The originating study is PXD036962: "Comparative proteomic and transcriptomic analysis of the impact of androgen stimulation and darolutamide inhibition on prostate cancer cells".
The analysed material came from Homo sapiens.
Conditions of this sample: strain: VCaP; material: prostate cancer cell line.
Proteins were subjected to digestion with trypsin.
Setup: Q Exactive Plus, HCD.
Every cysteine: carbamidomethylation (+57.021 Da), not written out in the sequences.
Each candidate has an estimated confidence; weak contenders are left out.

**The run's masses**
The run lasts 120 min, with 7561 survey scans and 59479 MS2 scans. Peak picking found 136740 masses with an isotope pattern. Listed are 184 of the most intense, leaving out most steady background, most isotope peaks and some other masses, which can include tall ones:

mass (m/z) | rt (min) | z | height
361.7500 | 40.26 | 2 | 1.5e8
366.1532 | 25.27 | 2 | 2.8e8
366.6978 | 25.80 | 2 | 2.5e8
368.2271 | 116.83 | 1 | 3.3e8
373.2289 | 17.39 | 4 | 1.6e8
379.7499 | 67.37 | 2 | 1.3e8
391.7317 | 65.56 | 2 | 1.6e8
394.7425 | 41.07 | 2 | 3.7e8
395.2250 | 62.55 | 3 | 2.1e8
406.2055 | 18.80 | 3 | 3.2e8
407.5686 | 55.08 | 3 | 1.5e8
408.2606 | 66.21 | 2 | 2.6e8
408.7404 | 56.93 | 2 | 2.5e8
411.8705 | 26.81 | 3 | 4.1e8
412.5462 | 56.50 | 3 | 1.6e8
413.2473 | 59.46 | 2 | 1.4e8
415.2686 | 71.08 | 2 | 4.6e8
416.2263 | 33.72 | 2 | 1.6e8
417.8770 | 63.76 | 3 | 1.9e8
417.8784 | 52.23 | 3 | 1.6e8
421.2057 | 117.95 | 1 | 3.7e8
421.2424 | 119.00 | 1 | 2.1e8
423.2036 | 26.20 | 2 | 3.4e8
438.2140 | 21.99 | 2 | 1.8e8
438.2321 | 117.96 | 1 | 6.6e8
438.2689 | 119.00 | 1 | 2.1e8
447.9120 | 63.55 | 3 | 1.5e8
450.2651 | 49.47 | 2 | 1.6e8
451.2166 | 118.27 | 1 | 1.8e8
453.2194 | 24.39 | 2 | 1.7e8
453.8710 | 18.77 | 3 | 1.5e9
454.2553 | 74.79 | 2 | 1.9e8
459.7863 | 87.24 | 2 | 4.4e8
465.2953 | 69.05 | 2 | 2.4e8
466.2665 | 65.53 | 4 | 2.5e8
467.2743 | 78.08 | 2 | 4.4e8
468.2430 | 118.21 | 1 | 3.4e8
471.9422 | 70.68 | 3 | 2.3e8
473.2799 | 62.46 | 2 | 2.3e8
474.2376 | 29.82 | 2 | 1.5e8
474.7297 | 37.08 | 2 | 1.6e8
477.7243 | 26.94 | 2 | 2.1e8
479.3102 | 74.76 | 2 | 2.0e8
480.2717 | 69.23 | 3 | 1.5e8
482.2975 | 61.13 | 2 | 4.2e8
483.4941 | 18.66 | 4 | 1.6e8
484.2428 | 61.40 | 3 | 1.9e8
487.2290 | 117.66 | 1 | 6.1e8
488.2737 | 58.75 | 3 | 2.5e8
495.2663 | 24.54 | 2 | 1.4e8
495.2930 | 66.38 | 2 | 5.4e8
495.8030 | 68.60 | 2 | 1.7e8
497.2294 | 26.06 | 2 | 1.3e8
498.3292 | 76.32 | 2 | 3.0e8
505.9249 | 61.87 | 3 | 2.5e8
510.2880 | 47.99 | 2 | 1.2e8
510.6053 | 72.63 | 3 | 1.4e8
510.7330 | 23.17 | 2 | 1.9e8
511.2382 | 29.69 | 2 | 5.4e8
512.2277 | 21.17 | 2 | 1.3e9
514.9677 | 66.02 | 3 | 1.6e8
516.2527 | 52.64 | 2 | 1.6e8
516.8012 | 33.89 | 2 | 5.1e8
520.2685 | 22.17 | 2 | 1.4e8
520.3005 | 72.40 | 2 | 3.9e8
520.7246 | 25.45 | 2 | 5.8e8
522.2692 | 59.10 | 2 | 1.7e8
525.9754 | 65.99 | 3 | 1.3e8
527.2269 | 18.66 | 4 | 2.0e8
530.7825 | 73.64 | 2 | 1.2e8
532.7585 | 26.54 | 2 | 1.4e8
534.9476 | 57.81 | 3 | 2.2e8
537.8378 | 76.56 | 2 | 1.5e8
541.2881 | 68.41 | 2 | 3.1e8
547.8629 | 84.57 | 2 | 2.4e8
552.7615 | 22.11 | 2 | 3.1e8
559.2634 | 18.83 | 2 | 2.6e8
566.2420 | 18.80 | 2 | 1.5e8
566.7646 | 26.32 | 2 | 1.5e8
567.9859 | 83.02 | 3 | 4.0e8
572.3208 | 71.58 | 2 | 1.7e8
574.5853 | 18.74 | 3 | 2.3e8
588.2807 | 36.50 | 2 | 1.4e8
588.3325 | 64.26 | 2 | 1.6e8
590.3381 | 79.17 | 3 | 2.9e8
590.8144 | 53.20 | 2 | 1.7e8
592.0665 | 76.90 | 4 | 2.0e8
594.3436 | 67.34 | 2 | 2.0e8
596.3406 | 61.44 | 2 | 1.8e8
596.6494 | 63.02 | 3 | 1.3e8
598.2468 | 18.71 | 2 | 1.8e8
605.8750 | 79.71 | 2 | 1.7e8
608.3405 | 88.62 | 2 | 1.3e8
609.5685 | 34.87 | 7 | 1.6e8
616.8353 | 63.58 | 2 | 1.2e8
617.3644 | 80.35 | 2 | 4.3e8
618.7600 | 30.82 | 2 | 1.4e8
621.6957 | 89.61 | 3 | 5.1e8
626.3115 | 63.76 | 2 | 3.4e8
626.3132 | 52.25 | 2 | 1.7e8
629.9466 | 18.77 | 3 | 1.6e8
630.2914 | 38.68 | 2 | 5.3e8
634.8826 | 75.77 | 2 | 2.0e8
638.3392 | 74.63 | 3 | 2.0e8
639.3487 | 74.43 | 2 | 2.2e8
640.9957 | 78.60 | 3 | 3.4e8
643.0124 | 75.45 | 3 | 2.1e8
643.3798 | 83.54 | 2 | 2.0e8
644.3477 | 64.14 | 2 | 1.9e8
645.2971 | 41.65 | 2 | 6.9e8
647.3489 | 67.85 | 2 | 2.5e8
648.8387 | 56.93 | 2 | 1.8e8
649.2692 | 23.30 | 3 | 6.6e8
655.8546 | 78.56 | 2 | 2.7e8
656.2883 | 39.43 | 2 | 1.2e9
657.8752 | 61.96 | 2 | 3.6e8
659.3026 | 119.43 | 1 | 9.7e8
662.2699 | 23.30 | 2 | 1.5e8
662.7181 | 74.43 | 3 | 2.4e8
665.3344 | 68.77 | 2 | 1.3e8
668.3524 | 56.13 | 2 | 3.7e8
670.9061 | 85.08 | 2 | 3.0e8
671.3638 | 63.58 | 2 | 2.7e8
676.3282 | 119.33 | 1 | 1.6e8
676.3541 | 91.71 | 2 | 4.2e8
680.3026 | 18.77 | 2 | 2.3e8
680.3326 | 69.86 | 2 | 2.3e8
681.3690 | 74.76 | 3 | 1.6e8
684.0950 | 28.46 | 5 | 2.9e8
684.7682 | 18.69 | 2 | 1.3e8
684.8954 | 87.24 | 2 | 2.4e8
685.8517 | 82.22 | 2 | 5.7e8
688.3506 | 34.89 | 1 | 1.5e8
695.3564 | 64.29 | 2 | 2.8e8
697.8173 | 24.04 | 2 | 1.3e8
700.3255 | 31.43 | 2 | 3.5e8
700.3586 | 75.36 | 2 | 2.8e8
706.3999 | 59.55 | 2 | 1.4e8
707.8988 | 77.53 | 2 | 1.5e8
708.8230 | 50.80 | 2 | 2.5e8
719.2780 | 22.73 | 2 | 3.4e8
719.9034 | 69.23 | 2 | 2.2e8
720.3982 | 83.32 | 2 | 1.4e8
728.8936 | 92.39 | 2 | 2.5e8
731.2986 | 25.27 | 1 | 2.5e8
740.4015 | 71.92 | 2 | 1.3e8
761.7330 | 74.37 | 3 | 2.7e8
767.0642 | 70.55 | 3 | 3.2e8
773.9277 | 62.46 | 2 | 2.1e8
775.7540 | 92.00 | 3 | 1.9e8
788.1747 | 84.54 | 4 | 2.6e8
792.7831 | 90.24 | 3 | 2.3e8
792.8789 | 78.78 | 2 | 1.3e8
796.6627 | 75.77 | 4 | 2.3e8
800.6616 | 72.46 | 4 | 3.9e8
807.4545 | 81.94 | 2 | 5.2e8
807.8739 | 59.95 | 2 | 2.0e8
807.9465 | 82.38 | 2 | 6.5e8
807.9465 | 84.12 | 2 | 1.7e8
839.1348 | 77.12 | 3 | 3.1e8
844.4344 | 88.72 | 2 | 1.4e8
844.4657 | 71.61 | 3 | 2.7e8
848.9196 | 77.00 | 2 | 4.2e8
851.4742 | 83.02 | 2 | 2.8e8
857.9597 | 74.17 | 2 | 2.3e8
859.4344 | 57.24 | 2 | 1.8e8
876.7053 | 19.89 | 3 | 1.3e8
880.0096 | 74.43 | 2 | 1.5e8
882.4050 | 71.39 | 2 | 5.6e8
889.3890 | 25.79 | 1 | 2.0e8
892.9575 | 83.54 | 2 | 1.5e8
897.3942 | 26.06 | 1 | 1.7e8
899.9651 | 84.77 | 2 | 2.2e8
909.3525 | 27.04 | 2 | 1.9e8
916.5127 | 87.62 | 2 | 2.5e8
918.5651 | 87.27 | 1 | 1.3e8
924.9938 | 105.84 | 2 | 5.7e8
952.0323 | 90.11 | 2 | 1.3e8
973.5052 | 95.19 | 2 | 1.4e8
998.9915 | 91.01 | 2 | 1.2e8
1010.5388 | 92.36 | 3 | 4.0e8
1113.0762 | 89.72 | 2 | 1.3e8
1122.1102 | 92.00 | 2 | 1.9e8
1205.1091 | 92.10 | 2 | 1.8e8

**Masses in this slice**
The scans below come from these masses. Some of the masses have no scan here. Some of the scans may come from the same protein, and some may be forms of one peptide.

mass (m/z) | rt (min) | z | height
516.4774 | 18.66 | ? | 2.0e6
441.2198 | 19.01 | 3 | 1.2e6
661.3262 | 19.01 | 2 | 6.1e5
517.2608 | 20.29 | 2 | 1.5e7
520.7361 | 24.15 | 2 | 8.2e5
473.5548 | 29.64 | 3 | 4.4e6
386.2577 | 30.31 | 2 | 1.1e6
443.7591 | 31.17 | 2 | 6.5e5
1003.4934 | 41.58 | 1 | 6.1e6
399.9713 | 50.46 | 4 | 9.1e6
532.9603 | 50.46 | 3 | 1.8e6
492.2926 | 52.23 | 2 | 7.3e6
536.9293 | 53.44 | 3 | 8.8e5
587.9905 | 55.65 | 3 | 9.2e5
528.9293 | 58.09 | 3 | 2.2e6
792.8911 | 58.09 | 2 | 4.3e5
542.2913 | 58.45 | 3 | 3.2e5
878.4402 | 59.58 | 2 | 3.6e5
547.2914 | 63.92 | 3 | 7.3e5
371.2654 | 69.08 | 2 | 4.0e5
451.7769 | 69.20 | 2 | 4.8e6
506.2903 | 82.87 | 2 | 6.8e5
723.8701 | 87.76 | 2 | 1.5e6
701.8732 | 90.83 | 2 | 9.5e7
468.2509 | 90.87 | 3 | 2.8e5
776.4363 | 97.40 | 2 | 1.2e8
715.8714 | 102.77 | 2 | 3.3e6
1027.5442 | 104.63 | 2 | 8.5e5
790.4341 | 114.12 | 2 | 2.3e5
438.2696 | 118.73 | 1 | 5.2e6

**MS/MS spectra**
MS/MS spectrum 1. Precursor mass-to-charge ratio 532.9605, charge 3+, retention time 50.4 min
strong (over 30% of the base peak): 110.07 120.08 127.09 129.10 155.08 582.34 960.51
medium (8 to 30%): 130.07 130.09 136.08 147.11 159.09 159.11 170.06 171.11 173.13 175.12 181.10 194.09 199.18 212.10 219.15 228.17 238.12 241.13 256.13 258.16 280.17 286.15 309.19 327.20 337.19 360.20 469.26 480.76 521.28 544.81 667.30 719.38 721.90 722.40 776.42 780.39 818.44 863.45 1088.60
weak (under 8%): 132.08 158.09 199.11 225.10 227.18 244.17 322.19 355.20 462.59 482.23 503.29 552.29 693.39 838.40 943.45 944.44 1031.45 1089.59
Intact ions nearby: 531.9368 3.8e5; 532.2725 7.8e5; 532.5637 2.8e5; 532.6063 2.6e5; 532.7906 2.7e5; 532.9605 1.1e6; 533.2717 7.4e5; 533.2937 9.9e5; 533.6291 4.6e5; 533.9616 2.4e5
Assigned peaks: {"y8": 960.51, "a2": 127.09, "b2": 155.08, "immonium F": 120.08, "immonium H": 110.07, "y4": 582.34, "y1": 175.12, "y3": 469.26, "int(GPT)": 256.13, "y9": 1088.60, "y8++": 480.76, "int(GPT-H2O)": 238.12, "y7": 863.45, "y9++": 544.81, "y13++ 13C": 722.40, "b3": 212.10, "int(VK)": 228.17, "int(PT-CO)": 171.11, "y13++": 721.90, "b3-H2O": 194.09, "y5++": 360.20, "int(PT-H2O)": 181.10, "y6": 776.42, "int(PT)": 199.11, "y12++": 693.39, "y12+++": 462.59, "int(GPTV)": 355.20, "y1-NH3": 158.09, "y2": 322.19}
Proposed sequence: GPGPTVKPSGHLFFR, 0.99
Protein: BRO1 domain-containing protein BROX (BROX, Q5VW32)

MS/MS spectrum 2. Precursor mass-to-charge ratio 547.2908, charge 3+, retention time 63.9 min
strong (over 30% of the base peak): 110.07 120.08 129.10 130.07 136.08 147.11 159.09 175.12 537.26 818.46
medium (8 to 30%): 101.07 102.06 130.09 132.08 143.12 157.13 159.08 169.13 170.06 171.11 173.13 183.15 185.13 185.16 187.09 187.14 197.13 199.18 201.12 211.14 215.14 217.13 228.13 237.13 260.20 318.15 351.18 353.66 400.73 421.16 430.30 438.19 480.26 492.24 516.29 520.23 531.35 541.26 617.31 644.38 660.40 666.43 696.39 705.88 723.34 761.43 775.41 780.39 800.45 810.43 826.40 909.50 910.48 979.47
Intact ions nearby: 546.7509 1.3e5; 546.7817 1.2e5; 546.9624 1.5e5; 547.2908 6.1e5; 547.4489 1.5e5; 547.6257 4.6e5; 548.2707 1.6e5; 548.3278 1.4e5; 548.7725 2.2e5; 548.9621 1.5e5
Assigned peaks: {"immonium W": 159.09, "immonium H": 110.07, "y1-H2O": 129.10, "y1": 147.11, "y8": 818.46, "b4": 537.26, "y2": 260.20, "y1-NH3": 130.09, "y5": 531.35, "b3": 438.19, "y6": 660.40, "y8-H2O": 800.45, "immonium E": 102.06, "b5": 723.34, "b5-NH3++": 353.66, "y3++": 187.14, "b4-NH3": 520.23, "b3-NH3": 421.16, "y8-H2O++": 400.73, "y4": 430.30, "int(NHV)": 351.18}
Proposed sequence: WNHVWVGTETGILK, 0.99
Protein: WD repeat-containing protein 74 (WDR74, Q6RFH5)

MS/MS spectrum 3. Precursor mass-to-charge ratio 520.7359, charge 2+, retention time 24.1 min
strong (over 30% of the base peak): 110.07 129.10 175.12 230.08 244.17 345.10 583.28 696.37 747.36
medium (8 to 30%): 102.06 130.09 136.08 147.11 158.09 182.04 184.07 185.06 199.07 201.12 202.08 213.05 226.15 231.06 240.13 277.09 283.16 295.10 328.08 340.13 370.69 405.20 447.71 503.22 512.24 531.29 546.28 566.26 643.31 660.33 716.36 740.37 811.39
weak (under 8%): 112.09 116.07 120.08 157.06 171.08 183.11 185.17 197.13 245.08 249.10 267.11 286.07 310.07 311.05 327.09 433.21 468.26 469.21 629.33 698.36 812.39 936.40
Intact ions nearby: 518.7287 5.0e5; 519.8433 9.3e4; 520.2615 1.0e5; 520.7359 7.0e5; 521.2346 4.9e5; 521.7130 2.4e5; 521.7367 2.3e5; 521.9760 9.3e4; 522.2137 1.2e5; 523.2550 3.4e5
Assigned peaks: {"y6": 583.28, "b2": 230.08, "y2": 244.17, "y1-H2O": 129.10, "b3": 345.10, "y7": 696.37, "y5": 512.24, "a2": 202.08, "y8": 811.39, "b2-NH3": 213.05, "y2-H2O": 226.15, "y6-NH3": 566.26, "y1": 147.11, "y1-NH3": 130.09, "int(AD(-h2o)GN)": 340.13, "b3-NH3": 328.08, "int(DD)": 231.06, "b3-H2O": 327.09}
Proposed sequence: NDDIAD(-h2o)GNPK, 0.85
Protein: Plectin (PLEC, Q15149)

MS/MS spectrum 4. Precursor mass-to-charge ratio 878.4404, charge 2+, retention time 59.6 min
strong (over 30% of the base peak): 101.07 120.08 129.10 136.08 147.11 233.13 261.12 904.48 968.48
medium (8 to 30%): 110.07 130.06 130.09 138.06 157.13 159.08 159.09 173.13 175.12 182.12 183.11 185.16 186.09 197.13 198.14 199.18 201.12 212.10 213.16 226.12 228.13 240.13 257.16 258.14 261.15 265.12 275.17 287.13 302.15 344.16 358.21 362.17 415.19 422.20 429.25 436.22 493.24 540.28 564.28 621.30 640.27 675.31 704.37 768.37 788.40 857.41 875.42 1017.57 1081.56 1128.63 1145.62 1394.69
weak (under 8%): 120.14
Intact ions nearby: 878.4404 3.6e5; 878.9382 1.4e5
Assigned peaks: {"a2": 233.13, "y1-H2O": 129.10, "immonium Y": 136.08, "b2": 261.12, "immonium F": 120.08, "y8-CH4SO": 904.48, "immonium Q": 101.07, "y8": 968.48, "y1": 147.11, "y6": 768.37, "y3": 422.20, "b6": 675.31, "b3": 362.17, "y4": 493.24, "y1-NH3": 130.09, "y9": 1081.56, "y2": 275.17, "y2-NH3": 258.14, "int(TGQ)": 287.13, "y5": 621.30, "y9-CH4SO": 1017.57, "int(TG)": 159.08, "y2-H2O": 257.16, "int(YT)": 265.12, "b8": 875.42, "int(TGQQ)": 415.19, "y6-CH4SO": 704.37, "b8-H2O": 857.41, "int(GQ)": 186.09, "int(IS)": 201.12, "b7": 788.40, "y12": 1394.69, "int(IS-H2O)": 183.11, "int(IS-CO)": 173.13, "b3-H2O": 344.16}
Proposed sequence: PYTGQQISLFQAM(ox)QK, 0.99
Protein: Plectin (PLEC, Q15149) (or a close relative)

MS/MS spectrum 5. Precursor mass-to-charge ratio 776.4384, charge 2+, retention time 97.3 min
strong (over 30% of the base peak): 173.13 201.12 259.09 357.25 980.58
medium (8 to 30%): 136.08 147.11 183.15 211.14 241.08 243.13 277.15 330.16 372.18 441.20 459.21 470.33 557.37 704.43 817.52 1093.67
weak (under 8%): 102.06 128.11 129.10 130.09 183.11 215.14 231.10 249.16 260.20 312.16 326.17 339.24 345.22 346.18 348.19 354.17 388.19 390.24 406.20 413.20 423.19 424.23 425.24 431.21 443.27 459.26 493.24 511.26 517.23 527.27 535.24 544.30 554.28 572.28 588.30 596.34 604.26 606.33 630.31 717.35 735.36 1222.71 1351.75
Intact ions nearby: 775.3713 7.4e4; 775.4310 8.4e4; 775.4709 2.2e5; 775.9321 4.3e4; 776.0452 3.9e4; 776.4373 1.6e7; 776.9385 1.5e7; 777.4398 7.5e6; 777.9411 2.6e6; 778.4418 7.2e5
Assigned peaks: {"a2": 173.13, "y3": 357.25, "b2": 201.12, "y8": 980.58, "int(EE)": 259.09, "y6": 704.43, "b4": 459.21, "b3": 330.16, "y7": 817.52, "y1": 147.11, "int(LP-CO)": 183.15, "y5": 557.37, "y4": 470.33, "int(LP)": 211.14, "int(LEE)": 372.18, "immonium Y": 136.08, "int(IY)": 277.15, "y9": 1093.67, "b4-H2O": 441.20, "int(EE-H2O)": 241.08, "int(LE)": 243.13, "y10": 1222.71, "int(LEE-H2O)": 354.17, "b3-H2O": 312.16, "immonium E": 102.06, "y2": 260.20, "int(IY-CO)": 249.16, "y1-H2O": 129.10, "y1-NH3": 130.09, "int(EE-CO)": 231.10, "y11": 1351.75, "b5-H2O": 554.28, "y3-H2O": 339.24, "int(LFS)": 348.19, "int(LE-CO)": 215.14, "a4": 431.21, "b6-H2O": 717.35, "int(EIY)": 406.20, "int(YLFS)": 511.26, "b6": 735.36, "int(EEIY)": 535.24, "b2-H2O": 183.11, "int(IYL)": 390.24, "int(EIY-H2O)": 388.19}
Proposed sequence: SLEEIYLFSLPIK, 0.99
Protein: Small ribosomal subunit protein uS5 (RPS2, P15880)

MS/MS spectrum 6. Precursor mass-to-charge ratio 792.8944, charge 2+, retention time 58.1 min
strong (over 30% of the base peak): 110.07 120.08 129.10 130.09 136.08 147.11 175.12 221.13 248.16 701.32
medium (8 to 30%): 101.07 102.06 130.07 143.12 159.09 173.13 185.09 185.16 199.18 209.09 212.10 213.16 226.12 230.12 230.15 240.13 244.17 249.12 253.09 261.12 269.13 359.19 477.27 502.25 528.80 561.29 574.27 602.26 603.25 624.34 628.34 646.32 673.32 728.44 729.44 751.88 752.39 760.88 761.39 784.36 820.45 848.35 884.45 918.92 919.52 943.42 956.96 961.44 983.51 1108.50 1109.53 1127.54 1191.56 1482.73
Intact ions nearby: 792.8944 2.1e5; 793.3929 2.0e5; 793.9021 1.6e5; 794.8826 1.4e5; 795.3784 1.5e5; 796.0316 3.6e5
Assigned peaks: {"y1-H2O": 129.10, "immonium F": 120.08, "a2": 221.13, "immonium H": 110.07, "y1": 147.11, "y2": 248.16, "y1-NH3": 130.09, "b6": 701.32, "immonium Q": 101.07, "b5": 602.26, "y7-CH4SO": 820.45, "prec-CH4SO++ 13C": 761.39, "b2": 249.12, "y8-CH4SO": 919.52, "prec-CH4SO++": 760.88, "y4": 477.27, "y3-NH3": 359.19, "y7": 884.45, "y2-H2O": 230.15, "y8": 983.51, "b8": 961.44, "y5": 624.34, "b9": 1108.50, "prec-NH3++": 784.36, "b7": 848.35, "int(DH)": 253.09, "b8-H2O": 943.42, "int(M(ox)L)": 261.12, "b10-H2O": 1191.56}
Proposed sequence: TFTDHVM(ox)LFTQTK, 0.90
Protein: Probable ATP-dependent RNA helicase DDX27 (DDX27, Q96GQ7)

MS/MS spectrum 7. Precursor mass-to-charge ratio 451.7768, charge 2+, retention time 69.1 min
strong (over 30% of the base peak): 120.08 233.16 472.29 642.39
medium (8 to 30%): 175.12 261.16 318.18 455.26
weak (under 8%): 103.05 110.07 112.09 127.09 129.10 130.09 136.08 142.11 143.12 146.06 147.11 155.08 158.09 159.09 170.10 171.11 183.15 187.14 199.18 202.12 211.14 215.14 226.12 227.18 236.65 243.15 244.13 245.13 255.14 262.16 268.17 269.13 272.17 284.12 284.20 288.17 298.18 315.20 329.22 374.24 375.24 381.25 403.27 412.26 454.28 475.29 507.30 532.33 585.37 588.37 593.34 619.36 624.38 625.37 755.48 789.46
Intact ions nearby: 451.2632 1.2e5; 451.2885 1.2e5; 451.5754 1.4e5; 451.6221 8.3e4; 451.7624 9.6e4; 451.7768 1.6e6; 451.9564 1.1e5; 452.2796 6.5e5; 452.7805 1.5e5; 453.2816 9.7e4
Assigned peaks: {"y6": 642.39, "immonium F": 120.08, "a2": 233.16, "y4": 472.29, "b3": 318.18, "b2": 261.16, "y4-NH3": 455.26, "y1": 175.12, "y7": 755.48, "int(LP-CO)": 183.15, "int(LP)": 211.14, "y5": 585.37, "int(GLP)": 268.17, "y2-NH3": 245.13, "y6-H2O": 624.38, "int(IG-CO)": 143.12, "y4-H2O": 454.28, "y4++": 236.65, "int(IG)": 171.11, "y1-NH3": 158.09, "y6-NH3": 625.37, "b2-H2O": 243.15, "y3": 375.24, "int(IGLP)": 381.25, "int(IGL)": 284.20, "immonium R-NH3": 112.09}
Proposed sequence: FIGLPLSR, 0.99
Protein: Ceramide synthase 4 (CERS4, Q9HA82)

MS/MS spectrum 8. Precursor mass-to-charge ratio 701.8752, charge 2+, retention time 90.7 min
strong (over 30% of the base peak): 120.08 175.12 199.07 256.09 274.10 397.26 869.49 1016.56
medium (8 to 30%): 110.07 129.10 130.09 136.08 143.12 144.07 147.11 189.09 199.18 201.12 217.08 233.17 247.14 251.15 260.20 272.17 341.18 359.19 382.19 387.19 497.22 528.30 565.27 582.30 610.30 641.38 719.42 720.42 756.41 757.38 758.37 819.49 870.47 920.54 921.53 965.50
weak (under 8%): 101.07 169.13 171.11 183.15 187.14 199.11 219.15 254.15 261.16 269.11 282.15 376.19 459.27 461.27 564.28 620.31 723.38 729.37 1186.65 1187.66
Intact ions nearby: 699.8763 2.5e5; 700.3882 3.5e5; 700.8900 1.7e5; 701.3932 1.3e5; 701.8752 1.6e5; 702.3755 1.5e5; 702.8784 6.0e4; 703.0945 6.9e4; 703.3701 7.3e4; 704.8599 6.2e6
Assigned peaks: {"b3-H2O": 256.09, "immonium F": 120.08, "y8": 1016.56, "b3": 274.10, "b2-H2O": 199.07, "y7": 869.49, "y3": 397.26, "int(GI-CO)": 143.12, "y6": 756.41, "a4": 359.19, "immonium H": 110.07, "y1-H2O": 129.10, "y1": 147.11, "b2": 217.08, "int(IF-CO)": 233.17, "int(HL)": 251.15, "y4": 528.30, "y2": 260.20, "y5": 641.38, "b4": 387.19, "a2": 189.09, "int(LMH)": 382.19, "y1-NH3": 130.09, "int(DLMH)": 497.22, "int(GI)": 171.11, "int(FLD)": 376.19, "int(IF)": 261.16, "int(MH)": 269.11}
Proposed sequence: DTGIFLDLMHLK, 0.99
Protein: X-ray repair cross-complementing protein 6 (XRCC6, P12956)

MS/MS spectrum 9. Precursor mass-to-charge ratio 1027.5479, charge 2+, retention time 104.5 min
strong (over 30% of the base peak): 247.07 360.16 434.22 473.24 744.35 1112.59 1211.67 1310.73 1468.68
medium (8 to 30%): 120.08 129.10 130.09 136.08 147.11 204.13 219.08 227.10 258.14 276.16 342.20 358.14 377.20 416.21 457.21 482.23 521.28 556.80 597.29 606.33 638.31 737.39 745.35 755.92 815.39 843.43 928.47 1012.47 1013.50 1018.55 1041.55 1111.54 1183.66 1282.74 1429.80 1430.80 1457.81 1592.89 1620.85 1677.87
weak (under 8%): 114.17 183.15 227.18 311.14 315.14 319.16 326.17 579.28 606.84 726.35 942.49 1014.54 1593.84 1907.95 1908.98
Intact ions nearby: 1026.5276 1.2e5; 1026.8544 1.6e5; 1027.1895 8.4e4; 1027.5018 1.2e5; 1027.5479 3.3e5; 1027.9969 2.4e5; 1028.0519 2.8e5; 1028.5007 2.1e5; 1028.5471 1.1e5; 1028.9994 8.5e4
Assigned peaks: {"b11": 1211.67, "b12": 1310.73, "b10": 1112.59, "y4": 434.22, "y6": 744.35, "y5": 597.29, "b13": 1457.81, "b10++": 556.80, "y1": 147.11, "y1-H2O": 129.10, "immonium F": 120.08, "a12": 1282.74, "y3": 377.20, "immonium Y": 136.08, "y2-H2O": 258.14, "prec-H2O++": 1018.55, "y7": 843.43, "y2": 276.16, "b9": 1041.55, "y1-NH3": 130.09, "a11": 1183.66, "b11++": 606.33, "y4-H2O": 416.21, "b3": 342.20, "b14": 1620.85, "b9++": 521.28, "a13 13C": 1430.80, "a13": 1429.80, "b8": 928.47, "y13++": 755.92, "b7": 815.39, "b15": 1677.87, "y8": 942.49, "y6-H2O": 726.35, "a2": 227.18, "y5-H2O": 579.28, "b17": 1907.95, "int(FY)": 311.14}
Proposed sequence: (fo)-IISSDRDLLAVVFYGTEK, 0.45 / IIS(fo)SDRDLLAVVFYGTEK, 0.40
Positional isomers that this scan does not fully resolve.
Protein: X-ray repair cross-complementing protein 6 (XRCC6, P12956)

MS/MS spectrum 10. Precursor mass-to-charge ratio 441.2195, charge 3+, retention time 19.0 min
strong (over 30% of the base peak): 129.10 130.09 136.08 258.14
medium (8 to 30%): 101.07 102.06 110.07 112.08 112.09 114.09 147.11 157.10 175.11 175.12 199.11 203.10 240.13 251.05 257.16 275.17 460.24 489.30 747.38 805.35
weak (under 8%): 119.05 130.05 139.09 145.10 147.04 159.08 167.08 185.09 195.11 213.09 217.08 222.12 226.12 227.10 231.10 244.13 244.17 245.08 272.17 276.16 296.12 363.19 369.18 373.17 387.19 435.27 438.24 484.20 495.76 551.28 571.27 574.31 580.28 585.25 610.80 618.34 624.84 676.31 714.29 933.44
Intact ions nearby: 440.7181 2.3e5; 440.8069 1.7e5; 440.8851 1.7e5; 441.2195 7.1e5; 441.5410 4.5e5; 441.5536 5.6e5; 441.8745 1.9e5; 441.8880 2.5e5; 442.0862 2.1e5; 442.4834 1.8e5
Assigned peaks: {"y1-H2O": 129.10, "y1-NH3": 130.09, "y2-NH3": 258.14, "y1": 147.11, "immonium E": 102.06, "a2": 175.11, "b2": 203.10, "immonium Q": 101.07, "y2": 275.17, "y2-H2O": 257.16, "y6": 747.38, "y4": 489.30, "y9-H2O++": 551.28, "b2-H2O": 185.09, "y5": 618.34, "int(KEE)": 387.19, "int(EDK)": 373.17, "y7++": 438.24, "y10++": 610.80, "int(KEE-H2O)": 369.18, "y8++": 495.76}
Proposed sequence: TTEDKEETIQK, 0.99
Protein: DNA-directed RNA polymerase III subunit RPC7-like (POLR3GL, Q9BT43)

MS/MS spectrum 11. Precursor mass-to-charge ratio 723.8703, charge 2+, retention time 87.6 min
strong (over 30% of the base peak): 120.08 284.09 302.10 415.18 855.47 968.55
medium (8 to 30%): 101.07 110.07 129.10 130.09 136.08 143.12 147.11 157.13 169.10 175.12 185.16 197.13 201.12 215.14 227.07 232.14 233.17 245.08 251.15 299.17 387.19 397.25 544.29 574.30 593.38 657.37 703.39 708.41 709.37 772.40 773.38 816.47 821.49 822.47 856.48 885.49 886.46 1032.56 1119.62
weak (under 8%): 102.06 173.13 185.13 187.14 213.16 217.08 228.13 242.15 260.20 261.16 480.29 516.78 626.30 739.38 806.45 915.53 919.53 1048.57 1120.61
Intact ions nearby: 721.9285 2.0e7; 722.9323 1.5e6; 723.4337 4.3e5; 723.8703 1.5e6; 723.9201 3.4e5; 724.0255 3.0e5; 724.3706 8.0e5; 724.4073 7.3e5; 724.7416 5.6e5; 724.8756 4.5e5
Against scan 8, this peptide measures about 43.99 Da heavier. Recurring here: that scan's y1, y2 and y3.
Assigned peaks: {"b3": 302.10, "b3-H2O": 284.09, "immonium F": 120.08, "y8-CH4SO": 968.55, "b4": 415.18, "y8": 1032.56, "y6": 772.40, "b2-H2O": 227.07, "y7": 885.49, "y1-H2O": 129.10, "y1": 147.11, "y7-CH4SO": 821.49, "immonium H": 110.07, "y6-CH4SO": 708.41, "y5": 657.37, "int(IF-CO)": 233.17, "y3": 397.25, "a4": 387.19, "int(HL)": 251.15, "y5-CH4SO": 593.38, "y4": 544.29, "b2": 245.08, "y1-NH3": 130.09, "y4-CH4SO": 480.29, "int(IF)": 261.16, "a2": 217.08, "y2": 260.20, "y8++": 516.78}
Proposed sequence: (fo)-DTGIFLDLM(ox)HLK, 0.90
Protein: X-ray repair cross-complementing protein 6 (XRCC6, P12956)

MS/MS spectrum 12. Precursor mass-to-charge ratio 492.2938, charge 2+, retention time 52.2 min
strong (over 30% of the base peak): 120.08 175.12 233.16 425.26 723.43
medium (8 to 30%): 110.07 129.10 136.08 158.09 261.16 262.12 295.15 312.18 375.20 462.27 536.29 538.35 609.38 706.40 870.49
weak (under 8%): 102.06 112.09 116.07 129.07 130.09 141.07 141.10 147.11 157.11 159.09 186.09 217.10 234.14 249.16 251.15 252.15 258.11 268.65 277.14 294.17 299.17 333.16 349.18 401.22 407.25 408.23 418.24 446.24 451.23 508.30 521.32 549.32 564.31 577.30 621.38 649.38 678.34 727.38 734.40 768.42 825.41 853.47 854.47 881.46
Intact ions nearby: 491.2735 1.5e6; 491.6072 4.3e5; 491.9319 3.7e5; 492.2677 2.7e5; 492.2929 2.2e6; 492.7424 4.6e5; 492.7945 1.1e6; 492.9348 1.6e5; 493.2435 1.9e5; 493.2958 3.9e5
Assigned peaks: {"immonium F": 120.08, "y6": 723.43, "a2": 233.16, "y1": 175.12, "y3": 425.26, "y5": 609.38, "y4": 538.35, "y7": 870.49, "b2": 261.16, "immonium H": 110.07, "y2": 312.18, "y6-NH3": 706.40, "y1-NH3": 158.09, "int(FN)": 262.12, "b3": 375.20, "y2-NH3": 295.15, "int(NAI)": 299.17, "int(FNA)": 333.16, "y2-H2O": 294.17, "b4": 446.24, "int(NA)": 186.09, "y3-NH3": 408.23, "y7-NH3": 853.47, "y3-H2O": 407.25, "immonium R-NH3": 112.09, "a4": 418.24, "y1-H2O": 157.11, "int(IH)": 251.15, "y4-NH3": 521.32}
Proposed sequence: LFNAIIHR, 0.99
Protein: Plectin (PLEC, Q15149)

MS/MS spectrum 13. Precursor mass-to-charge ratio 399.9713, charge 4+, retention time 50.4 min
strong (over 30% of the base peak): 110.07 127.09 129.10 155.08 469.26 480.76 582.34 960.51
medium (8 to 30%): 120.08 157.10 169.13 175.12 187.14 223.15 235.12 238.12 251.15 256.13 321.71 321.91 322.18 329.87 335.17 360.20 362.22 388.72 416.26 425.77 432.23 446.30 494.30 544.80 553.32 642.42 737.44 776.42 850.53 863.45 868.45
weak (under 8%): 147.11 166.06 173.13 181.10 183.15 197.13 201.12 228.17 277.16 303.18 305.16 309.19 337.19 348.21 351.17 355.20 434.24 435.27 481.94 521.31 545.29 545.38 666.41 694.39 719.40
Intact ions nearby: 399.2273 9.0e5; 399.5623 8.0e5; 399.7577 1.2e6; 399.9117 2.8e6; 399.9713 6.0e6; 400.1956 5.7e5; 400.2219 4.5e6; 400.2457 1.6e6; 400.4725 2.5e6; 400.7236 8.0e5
The same neutral mass as scan 1, at another charge and at about the same time. Shared peaks include that scan's y3, y4, y5++, y6, y7, y8, y8++ and y9++.
Assigned peaks: {"a2": 127.09, "immonium H": 110.07, "y3": 469.26, "y8": 960.51, "y4": 582.34, "y8++": 480.76, "b2": 155.08, "y1": 175.12, "y7": 863.45, "y9++": 544.80, "int(GPT-H2O)": 238.12, "int(HL)": 251.15, "immonium F": 120.08, "y7++": 432.23, "int(GPT)": 256.13, "y5++": 360.20, "y6": 776.42, "int(HL-CO)": 223.15, "y6++": 388.72, "int(TV-CO)": 173.13, "y2-NH3": 305.16, "int(VK)": 228.17, "y5": 719.40, "int(TV)": 201.12}
Proposed sequence: GPGPTVKPSGHLFFR, 0.99
Protein: BRO1 domain-containing protein BROX (BROX, Q5VW32)

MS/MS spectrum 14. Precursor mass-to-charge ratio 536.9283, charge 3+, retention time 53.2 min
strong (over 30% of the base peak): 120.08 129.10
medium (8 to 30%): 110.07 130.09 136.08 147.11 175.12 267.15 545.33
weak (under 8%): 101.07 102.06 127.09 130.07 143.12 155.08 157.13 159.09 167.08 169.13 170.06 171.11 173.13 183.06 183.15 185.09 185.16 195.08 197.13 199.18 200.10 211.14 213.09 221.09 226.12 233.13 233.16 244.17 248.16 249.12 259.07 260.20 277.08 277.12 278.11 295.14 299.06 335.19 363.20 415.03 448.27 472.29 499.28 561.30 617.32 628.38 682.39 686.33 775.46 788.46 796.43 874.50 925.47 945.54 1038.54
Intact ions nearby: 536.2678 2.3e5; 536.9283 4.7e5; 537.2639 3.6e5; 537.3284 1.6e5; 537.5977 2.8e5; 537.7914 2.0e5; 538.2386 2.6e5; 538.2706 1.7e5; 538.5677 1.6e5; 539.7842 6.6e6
Assigned peaks: {"immonium F": 120.08, "y1-H2O": 129.10, "a2": 267.15, "y5": 545.33, "immonium H": 110.07, "y1": 147.11, "y1-NH3": 130.09, "y3": 335.19, "y8": 925.47, "int(PL-CO)": 183.15, "int(EM(ox)-H2O)": 259.07, "int(FE-CO)": 249.12, "int(FE)": 277.12, "int(EM(ox))": 277.08, "y9": 1038.54, "immonium E": 102.06, "int(PL)": 211.14, "y7": 796.43, "b2": 295.14, "y2": 248.16, "y6": 682.39, "y4": 448.27}
Proposed sequence: FFEM(ox)IENHPLSTK, 0.99
Protein: Ubiquitin conjugation factor E4 B (UBE4B, O95155)

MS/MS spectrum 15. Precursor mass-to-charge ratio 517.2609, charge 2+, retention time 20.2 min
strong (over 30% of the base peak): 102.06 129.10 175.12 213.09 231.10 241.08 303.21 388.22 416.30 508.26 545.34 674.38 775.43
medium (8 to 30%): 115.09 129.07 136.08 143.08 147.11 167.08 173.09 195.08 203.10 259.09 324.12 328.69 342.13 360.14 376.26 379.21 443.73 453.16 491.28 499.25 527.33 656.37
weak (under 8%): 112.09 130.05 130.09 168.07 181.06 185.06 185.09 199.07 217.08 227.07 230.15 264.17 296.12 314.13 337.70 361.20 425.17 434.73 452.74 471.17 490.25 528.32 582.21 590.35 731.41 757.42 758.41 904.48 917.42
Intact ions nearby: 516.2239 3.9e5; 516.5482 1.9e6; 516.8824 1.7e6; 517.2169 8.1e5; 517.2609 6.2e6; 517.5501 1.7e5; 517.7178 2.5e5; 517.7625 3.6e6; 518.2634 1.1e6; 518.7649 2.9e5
Assigned peaks: {"y6": 775.43, "a2": 231.10, "y4": 545.34, "y1": 175.12, "y5": 674.38, "y3": 416.30, "prec-H2O++": 508.26, "a1": 102.06, "y6++": 388.22, "b2-H2O": 241.08, "y2": 303.21, "b2": 259.09, "b3-H2O": 342.13, "y5-H2O++": 328.69, "y5-H2O": 656.37, "y7-H2O++": 443.73, "b3": 360.14, "y4-H2O": 527.33, "y6-H2O++": 379.21, "y7": 904.48, "b4-H2O": 471.17, "y6-NH3": 758.41, "immonium R-NH3": 112.09, "y6-H2O": 757.42, "y5++": 337.70, "y7++": 452.74, "y4-H2O++": 264.17}
Proposed sequence: EETEELKR, 0.99
Protein: X-ray repair cross-complementing protein 6 (XRCC6, P12956)

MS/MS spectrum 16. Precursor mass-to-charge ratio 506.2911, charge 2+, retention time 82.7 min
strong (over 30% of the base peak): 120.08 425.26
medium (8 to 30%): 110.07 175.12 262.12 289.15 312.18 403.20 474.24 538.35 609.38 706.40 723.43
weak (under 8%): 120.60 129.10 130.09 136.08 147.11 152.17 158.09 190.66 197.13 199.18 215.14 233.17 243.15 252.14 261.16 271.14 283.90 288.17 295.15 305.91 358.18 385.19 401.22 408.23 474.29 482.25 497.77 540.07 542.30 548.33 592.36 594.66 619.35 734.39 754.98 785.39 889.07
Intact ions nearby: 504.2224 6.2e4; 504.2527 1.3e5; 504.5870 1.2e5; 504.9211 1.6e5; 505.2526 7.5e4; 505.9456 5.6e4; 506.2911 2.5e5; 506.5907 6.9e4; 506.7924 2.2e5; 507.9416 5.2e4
Compared with scan 12, the neutral mass is about 27.99 Da heavier. The peaks in common include that scan's y1, y2, y3, y4, y5 and y6. Moved by the same mass: scan 12's b2 to 289.15, b3 to 403.20, b4 to 474.24.
Assigned peaks: {"immonium F": 120.08, "y3": 425.26, "y1": 175.12, "y6": 723.43, "y4": 538.35, "y5": 609.38, "b2": 289.15, "b3": 403.20, "y2": 312.18, "immonium H": 110.07, "b4": 474.24, "int(FN)": 262.12, "y6-NH3": 706.40, "y1-NH3": 158.09, "b2-H2O": 271.14, "y2-NH3": 295.15, "b3-H2O": 385.19, "a2": 261.16, "prec-NH3++": 497.77, "y5-NH3": 592.36, "y3-NH3": 408.23}
Proposed sequence: (fo)-LFNAIIHR, 0.90
Protein: Plectin (PLEC, Q15149)

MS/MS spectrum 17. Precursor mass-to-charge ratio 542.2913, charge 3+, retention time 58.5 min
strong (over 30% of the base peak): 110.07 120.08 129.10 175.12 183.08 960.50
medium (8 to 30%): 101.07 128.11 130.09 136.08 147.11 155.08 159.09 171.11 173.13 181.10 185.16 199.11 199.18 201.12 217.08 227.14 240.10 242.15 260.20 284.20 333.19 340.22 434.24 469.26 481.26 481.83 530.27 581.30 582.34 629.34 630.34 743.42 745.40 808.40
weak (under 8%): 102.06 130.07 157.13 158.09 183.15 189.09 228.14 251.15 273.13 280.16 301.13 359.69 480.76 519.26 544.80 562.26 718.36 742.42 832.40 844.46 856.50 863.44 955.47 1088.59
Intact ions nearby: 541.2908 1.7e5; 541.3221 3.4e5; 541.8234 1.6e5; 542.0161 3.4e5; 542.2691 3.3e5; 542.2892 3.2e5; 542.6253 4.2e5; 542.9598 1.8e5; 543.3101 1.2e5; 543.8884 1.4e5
Relative to scan 1, this peptide measures about 27.99 Da heavier. Recurring here: scan 1's y1, y3, y4, y7, y8, y8++, y9 and y9++. Moved by the same mass: scan 1's b2 to 183.08, b3 to 240.10.
Assigned peaks: {"immonium H": 110.07, "immonium F": 120.08, "y8": 960.50, "y1": 175.12, "b2": 183.08, "y4": 582.34, "y3": 469.26, "b3": 240.10, "a2": 155.08, "y9++": 544.80, "y8++": 480.76, "b6-H2O": 519.26, "y1-NH3": 158.09, "y9": 1088.59, "y7": 863.44}
Proposed sequence: (fo)-GPGPTVKPSGHLFFR, 0.70
Protein: BRO1 domain-containing protein BROX (BROX, Q5VW32), if the peptide is right

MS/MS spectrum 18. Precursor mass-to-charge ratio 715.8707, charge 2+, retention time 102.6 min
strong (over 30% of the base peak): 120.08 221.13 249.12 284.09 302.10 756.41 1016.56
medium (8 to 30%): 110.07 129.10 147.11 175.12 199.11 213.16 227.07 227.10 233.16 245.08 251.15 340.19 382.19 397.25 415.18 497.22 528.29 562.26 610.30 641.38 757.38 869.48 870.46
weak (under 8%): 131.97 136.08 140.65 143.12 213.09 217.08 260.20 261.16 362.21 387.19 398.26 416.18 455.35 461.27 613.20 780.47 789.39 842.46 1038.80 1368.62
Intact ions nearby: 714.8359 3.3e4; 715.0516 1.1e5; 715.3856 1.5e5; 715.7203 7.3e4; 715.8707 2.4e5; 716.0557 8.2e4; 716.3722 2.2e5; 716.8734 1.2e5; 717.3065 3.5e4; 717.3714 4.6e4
Compared with scan 11, this peptide measures about 16.00 Da lighter. The peaks in common include that scan's b2, b3, b4, y1, y2 and y3. Shifted by that mass: that scan's y4 to 528.29, y5 to 641.38, y6 to 756.41, y7 to 869.48, y8 to 1016.56.
Assigned peaks: {"b3": 302.10, "b3-H2O": 284.09, "y8": 1016.56, "immonium F": 120.08, "y6": 756.41, "b2-H2O": 227.07, "b4": 415.18, "y3": 397.25, "y7": 869.48, "immonium H": 110.07, "y4": 528.29, "int(HL)": 251.15, "y5": 641.38, "int(IF-CO)": 233.16, "y1-H2O": 129.10, "b2": 245.08, "y1": 147.11, "int(DLMH)": 497.22, "b5": 562.26, "y2": 260.20, "int(IF)": 261.16, "a2": 217.08, "a4": 387.19}
Proposed sequence: (fo)-DTGIFLDLMHLK, 0.85
Protein: X-ray repair cross-complementing protein 6 (XRCC6, P12956)

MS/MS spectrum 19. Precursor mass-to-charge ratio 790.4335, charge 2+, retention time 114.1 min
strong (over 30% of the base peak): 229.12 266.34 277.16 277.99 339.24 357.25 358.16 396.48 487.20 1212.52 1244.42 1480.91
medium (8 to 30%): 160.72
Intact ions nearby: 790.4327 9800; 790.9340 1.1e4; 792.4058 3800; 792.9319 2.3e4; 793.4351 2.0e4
Assigned peaks: {"y3": 357.25, "b3": 358.16, "b4": 487.20, "b2": 229.12, "int(IY)": 277.16}
Proposed sequence: (fo)-SLEEIYLFSLPIK, 0.40
Protein: Small ribosomal subunit protein uS5 (RPS2, P15880), if the peptide is right

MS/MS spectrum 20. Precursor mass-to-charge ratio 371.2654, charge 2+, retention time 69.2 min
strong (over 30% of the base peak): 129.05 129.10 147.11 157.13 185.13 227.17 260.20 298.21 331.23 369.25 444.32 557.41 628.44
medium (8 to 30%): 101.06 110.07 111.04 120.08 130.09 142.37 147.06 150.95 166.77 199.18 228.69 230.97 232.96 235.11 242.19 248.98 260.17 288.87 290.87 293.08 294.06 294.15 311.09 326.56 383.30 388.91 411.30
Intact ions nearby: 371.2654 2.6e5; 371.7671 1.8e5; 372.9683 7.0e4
Assigned peaks: {"b3": 298.21, "a2": 157.13, "y2": 260.20, "b2": 185.13, "y6": 628.44, "y3": 331.23, "y1": 147.11, "y5": 557.41, "y4": 444.32, "y1-H2O": 129.10, "int(LL)": 227.17, "int(ALLA)": 369.25, "y1-NH3": 130.09, "int(LL-CO)": 199.18, "a4": 383.30, "b4": 411.30, "y2-H2O": 242.19}
Proposed sequence: LALLALK, 0.95
Protein: Superkiller complex protein 3 (SKIC3, Q6PGP7)

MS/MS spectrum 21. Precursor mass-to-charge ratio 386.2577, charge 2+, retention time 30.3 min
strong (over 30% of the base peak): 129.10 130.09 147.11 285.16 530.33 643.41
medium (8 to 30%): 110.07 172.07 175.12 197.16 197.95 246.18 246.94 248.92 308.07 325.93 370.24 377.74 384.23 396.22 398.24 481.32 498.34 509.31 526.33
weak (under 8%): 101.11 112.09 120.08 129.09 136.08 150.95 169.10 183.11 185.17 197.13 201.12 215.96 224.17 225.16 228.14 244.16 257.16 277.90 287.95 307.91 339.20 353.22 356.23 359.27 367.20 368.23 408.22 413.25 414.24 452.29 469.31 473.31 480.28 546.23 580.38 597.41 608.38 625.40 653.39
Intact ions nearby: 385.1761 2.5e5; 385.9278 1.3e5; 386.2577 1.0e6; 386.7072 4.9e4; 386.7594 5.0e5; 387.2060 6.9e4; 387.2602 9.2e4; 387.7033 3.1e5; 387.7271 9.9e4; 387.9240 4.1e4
Assigned peaks: {"y1-H2O": 129.10, "int(LGN)": 285.16, "y6": 643.41, "y1": 147.11, "y1-NH3": 130.09, "y5": 530.33, "b5-NH3": 509.31, "b4-NH3": 396.22, "y2": 246.18, "b5": 526.33, "int(LGNL)": 398.24, "int(GN)": 172.07, "int(GNLV)": 384.23, "prec-NH3++": 377.74, "a5": 498.34, "b4": 413.25, "b6": 625.40, "b2-NH3": 225.16, "a6": 597.41, "y3": 359.27, "a1": 101.11, "b2-H2O": 224.17, "y4": 473.31, "b6-NH3": 608.38, "int(NL)": 228.14}
Proposed sequence: KLGNLVK, 0.99
Protein: BRO1 domain-containing protein BROX (BROX, Q5VW32)

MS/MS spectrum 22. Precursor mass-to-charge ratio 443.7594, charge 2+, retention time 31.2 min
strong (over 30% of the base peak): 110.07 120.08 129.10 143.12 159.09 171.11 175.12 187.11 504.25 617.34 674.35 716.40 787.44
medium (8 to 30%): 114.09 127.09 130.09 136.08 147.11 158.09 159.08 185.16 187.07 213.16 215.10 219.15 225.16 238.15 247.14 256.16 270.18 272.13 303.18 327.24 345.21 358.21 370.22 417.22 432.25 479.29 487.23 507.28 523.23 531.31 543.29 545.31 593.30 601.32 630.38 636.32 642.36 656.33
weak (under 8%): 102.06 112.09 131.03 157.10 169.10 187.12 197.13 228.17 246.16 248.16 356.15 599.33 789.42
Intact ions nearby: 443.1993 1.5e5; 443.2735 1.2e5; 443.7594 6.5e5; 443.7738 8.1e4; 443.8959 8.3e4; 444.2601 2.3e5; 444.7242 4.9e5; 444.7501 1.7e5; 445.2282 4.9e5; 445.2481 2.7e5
Assigned peaks: {"y4": 504.25, "y5": 617.34, "b2": 171.11, "y6": 716.40, "a2": 143.12, "y1": 175.12, "y7": 787.44, "b3": 270.18, "y4-NH3": 487.23, "y2-NH3": 272.13, "y3": 417.22, "y1-NH3": 158.09, "y5-H2O": 599.33, "immonium R-NH3": 112.09}
Proposed sequence: VAVLSQNR, 0.99
Protein: Acetyl-CoA acetyltransferase, cytosolic (ACAT2, Q9BWD1)

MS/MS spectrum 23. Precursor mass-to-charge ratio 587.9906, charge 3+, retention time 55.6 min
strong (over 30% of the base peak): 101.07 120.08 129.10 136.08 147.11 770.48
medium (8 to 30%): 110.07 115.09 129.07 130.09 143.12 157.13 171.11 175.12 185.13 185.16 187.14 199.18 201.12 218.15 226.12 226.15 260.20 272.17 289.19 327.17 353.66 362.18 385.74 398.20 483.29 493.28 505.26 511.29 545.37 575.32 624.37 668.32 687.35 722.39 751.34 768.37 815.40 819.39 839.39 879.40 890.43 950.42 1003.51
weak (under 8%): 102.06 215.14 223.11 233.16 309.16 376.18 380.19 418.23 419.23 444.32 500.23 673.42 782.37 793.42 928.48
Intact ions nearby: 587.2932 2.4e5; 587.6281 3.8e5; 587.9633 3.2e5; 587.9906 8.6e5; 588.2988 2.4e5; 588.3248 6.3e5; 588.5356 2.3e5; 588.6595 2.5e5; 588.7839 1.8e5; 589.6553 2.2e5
Assigned peaks: {"immonium Y": 136.08, "y7": 770.48, "y1-H2O": 129.10, "y1": 147.11, "immonium Q": 101.07, "y7++": 385.74, "b7": 879.40, "b7-CH4SO": 815.40, "int(PQTA)": 398.20, "int(PQTAL)": 511.29, "y1-NH3": 130.09, "b6": 751.34, "y5": 545.37, "int(PQT)": 327.17, "b6-CH4SO": 687.35, "y3++": 187.14, "b2": 226.15, "y2": 260.20, "int(PQTALL)": 624.37, "int(PQT-H2O)": 309.16, "b6++": 376.18, "y6": 673.42, "y4": 444.32}
Proposed sequence: KPM(ox)TNYQIPQTALLK, 0.99
Protein: Vacuolar protein sorting-associated protein 52 homolog (VPS52, Q8N1B4)

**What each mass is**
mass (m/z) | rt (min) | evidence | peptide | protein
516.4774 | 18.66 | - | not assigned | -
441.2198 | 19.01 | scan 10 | TTEDKEETIQK | POLR3GL
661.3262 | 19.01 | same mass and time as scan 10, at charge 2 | TTEDKEETIQK | POLR3GL
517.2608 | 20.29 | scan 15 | EETEELKR | XRCC6
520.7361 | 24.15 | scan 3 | NDDIAD(-h2o)GNPK | PLEC
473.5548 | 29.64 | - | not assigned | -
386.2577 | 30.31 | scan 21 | KLGNLVK | BROX
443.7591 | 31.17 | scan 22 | VAVLSQNR | ACAT2
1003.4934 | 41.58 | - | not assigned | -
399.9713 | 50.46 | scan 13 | GPGPTVKPSGHLFFR | BROX
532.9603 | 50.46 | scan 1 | GPGPTVKPSGHLFFR | BROX
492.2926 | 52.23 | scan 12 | LFNAIIHR | PLEC
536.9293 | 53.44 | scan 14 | FFEM(ox)IENHPLSTK | UBE4B
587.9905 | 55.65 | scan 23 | KPM(ox)TNYQIPQTALLK | VPS52
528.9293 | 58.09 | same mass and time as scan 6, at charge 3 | TFTDHVM(ox)LFTQTK | DDX27
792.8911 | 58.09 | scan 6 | TFTDHVM(ox)LFTQTK | DDX27
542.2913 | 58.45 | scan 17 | (fo)-GPGPTVKPSGHLFFR (uncertain) | BROX, if the peptide is right
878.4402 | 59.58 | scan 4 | PYTGQQISLFQAM(ox)QK | PLEC (or a close relative)
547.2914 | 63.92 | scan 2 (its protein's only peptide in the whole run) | WNHVWVGTETGILK | WDR74 (rests on one peptide)
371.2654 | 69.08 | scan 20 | LALLALK | SKIC3
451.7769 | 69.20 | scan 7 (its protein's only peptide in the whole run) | FIGLPLSR | CERS4 (rests on one peptide)
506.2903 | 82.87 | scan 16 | (fo)-LFNAIIHR | PLEC
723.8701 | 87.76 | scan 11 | (fo)-DTGIFLDLM(ox)HLK | XRCC6
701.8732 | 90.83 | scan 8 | DTGIFLDLMHLK | XRCC6
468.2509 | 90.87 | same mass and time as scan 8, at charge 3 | DTGIFLDLMHLK | XRCC6
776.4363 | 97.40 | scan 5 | SLEEIYLFSLPIK | RPS2
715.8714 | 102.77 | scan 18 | (fo)-DTGIFLDLMHLK | XRCC6
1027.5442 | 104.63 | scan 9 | (fo)-IISSDRDLLAVVFYGTEK (site uncertain) | XRCC6
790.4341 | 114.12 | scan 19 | (fo)-SLEEIYLFSLPIK (only a guess) | RPS2, if the peptide is right
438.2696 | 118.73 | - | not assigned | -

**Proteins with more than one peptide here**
- Scans 1, 13 and 21: 2 peptides of BRO1 domain-containing protein BROX (BROX, Q5VW32). These scans cover residues 296-317 of its 411 residues. Scan 17 may belong here too.
- Scans 3, 4, 12 and 16: 3 peptides of Plectin (PLEC, Q15149). These scans cover residues 259-268, 329-336 and 2917-2931 of its 4684 residues. 1 of the peptides could also come from a close relative.
- Scans 8, 9, 11, 15 and 18: 3 peptides of X-ray repair cross-complementing protein 6 (XRCC6, P12956). These scans cover residues 75-92, 195-206 and 332-339 of its 609 residues.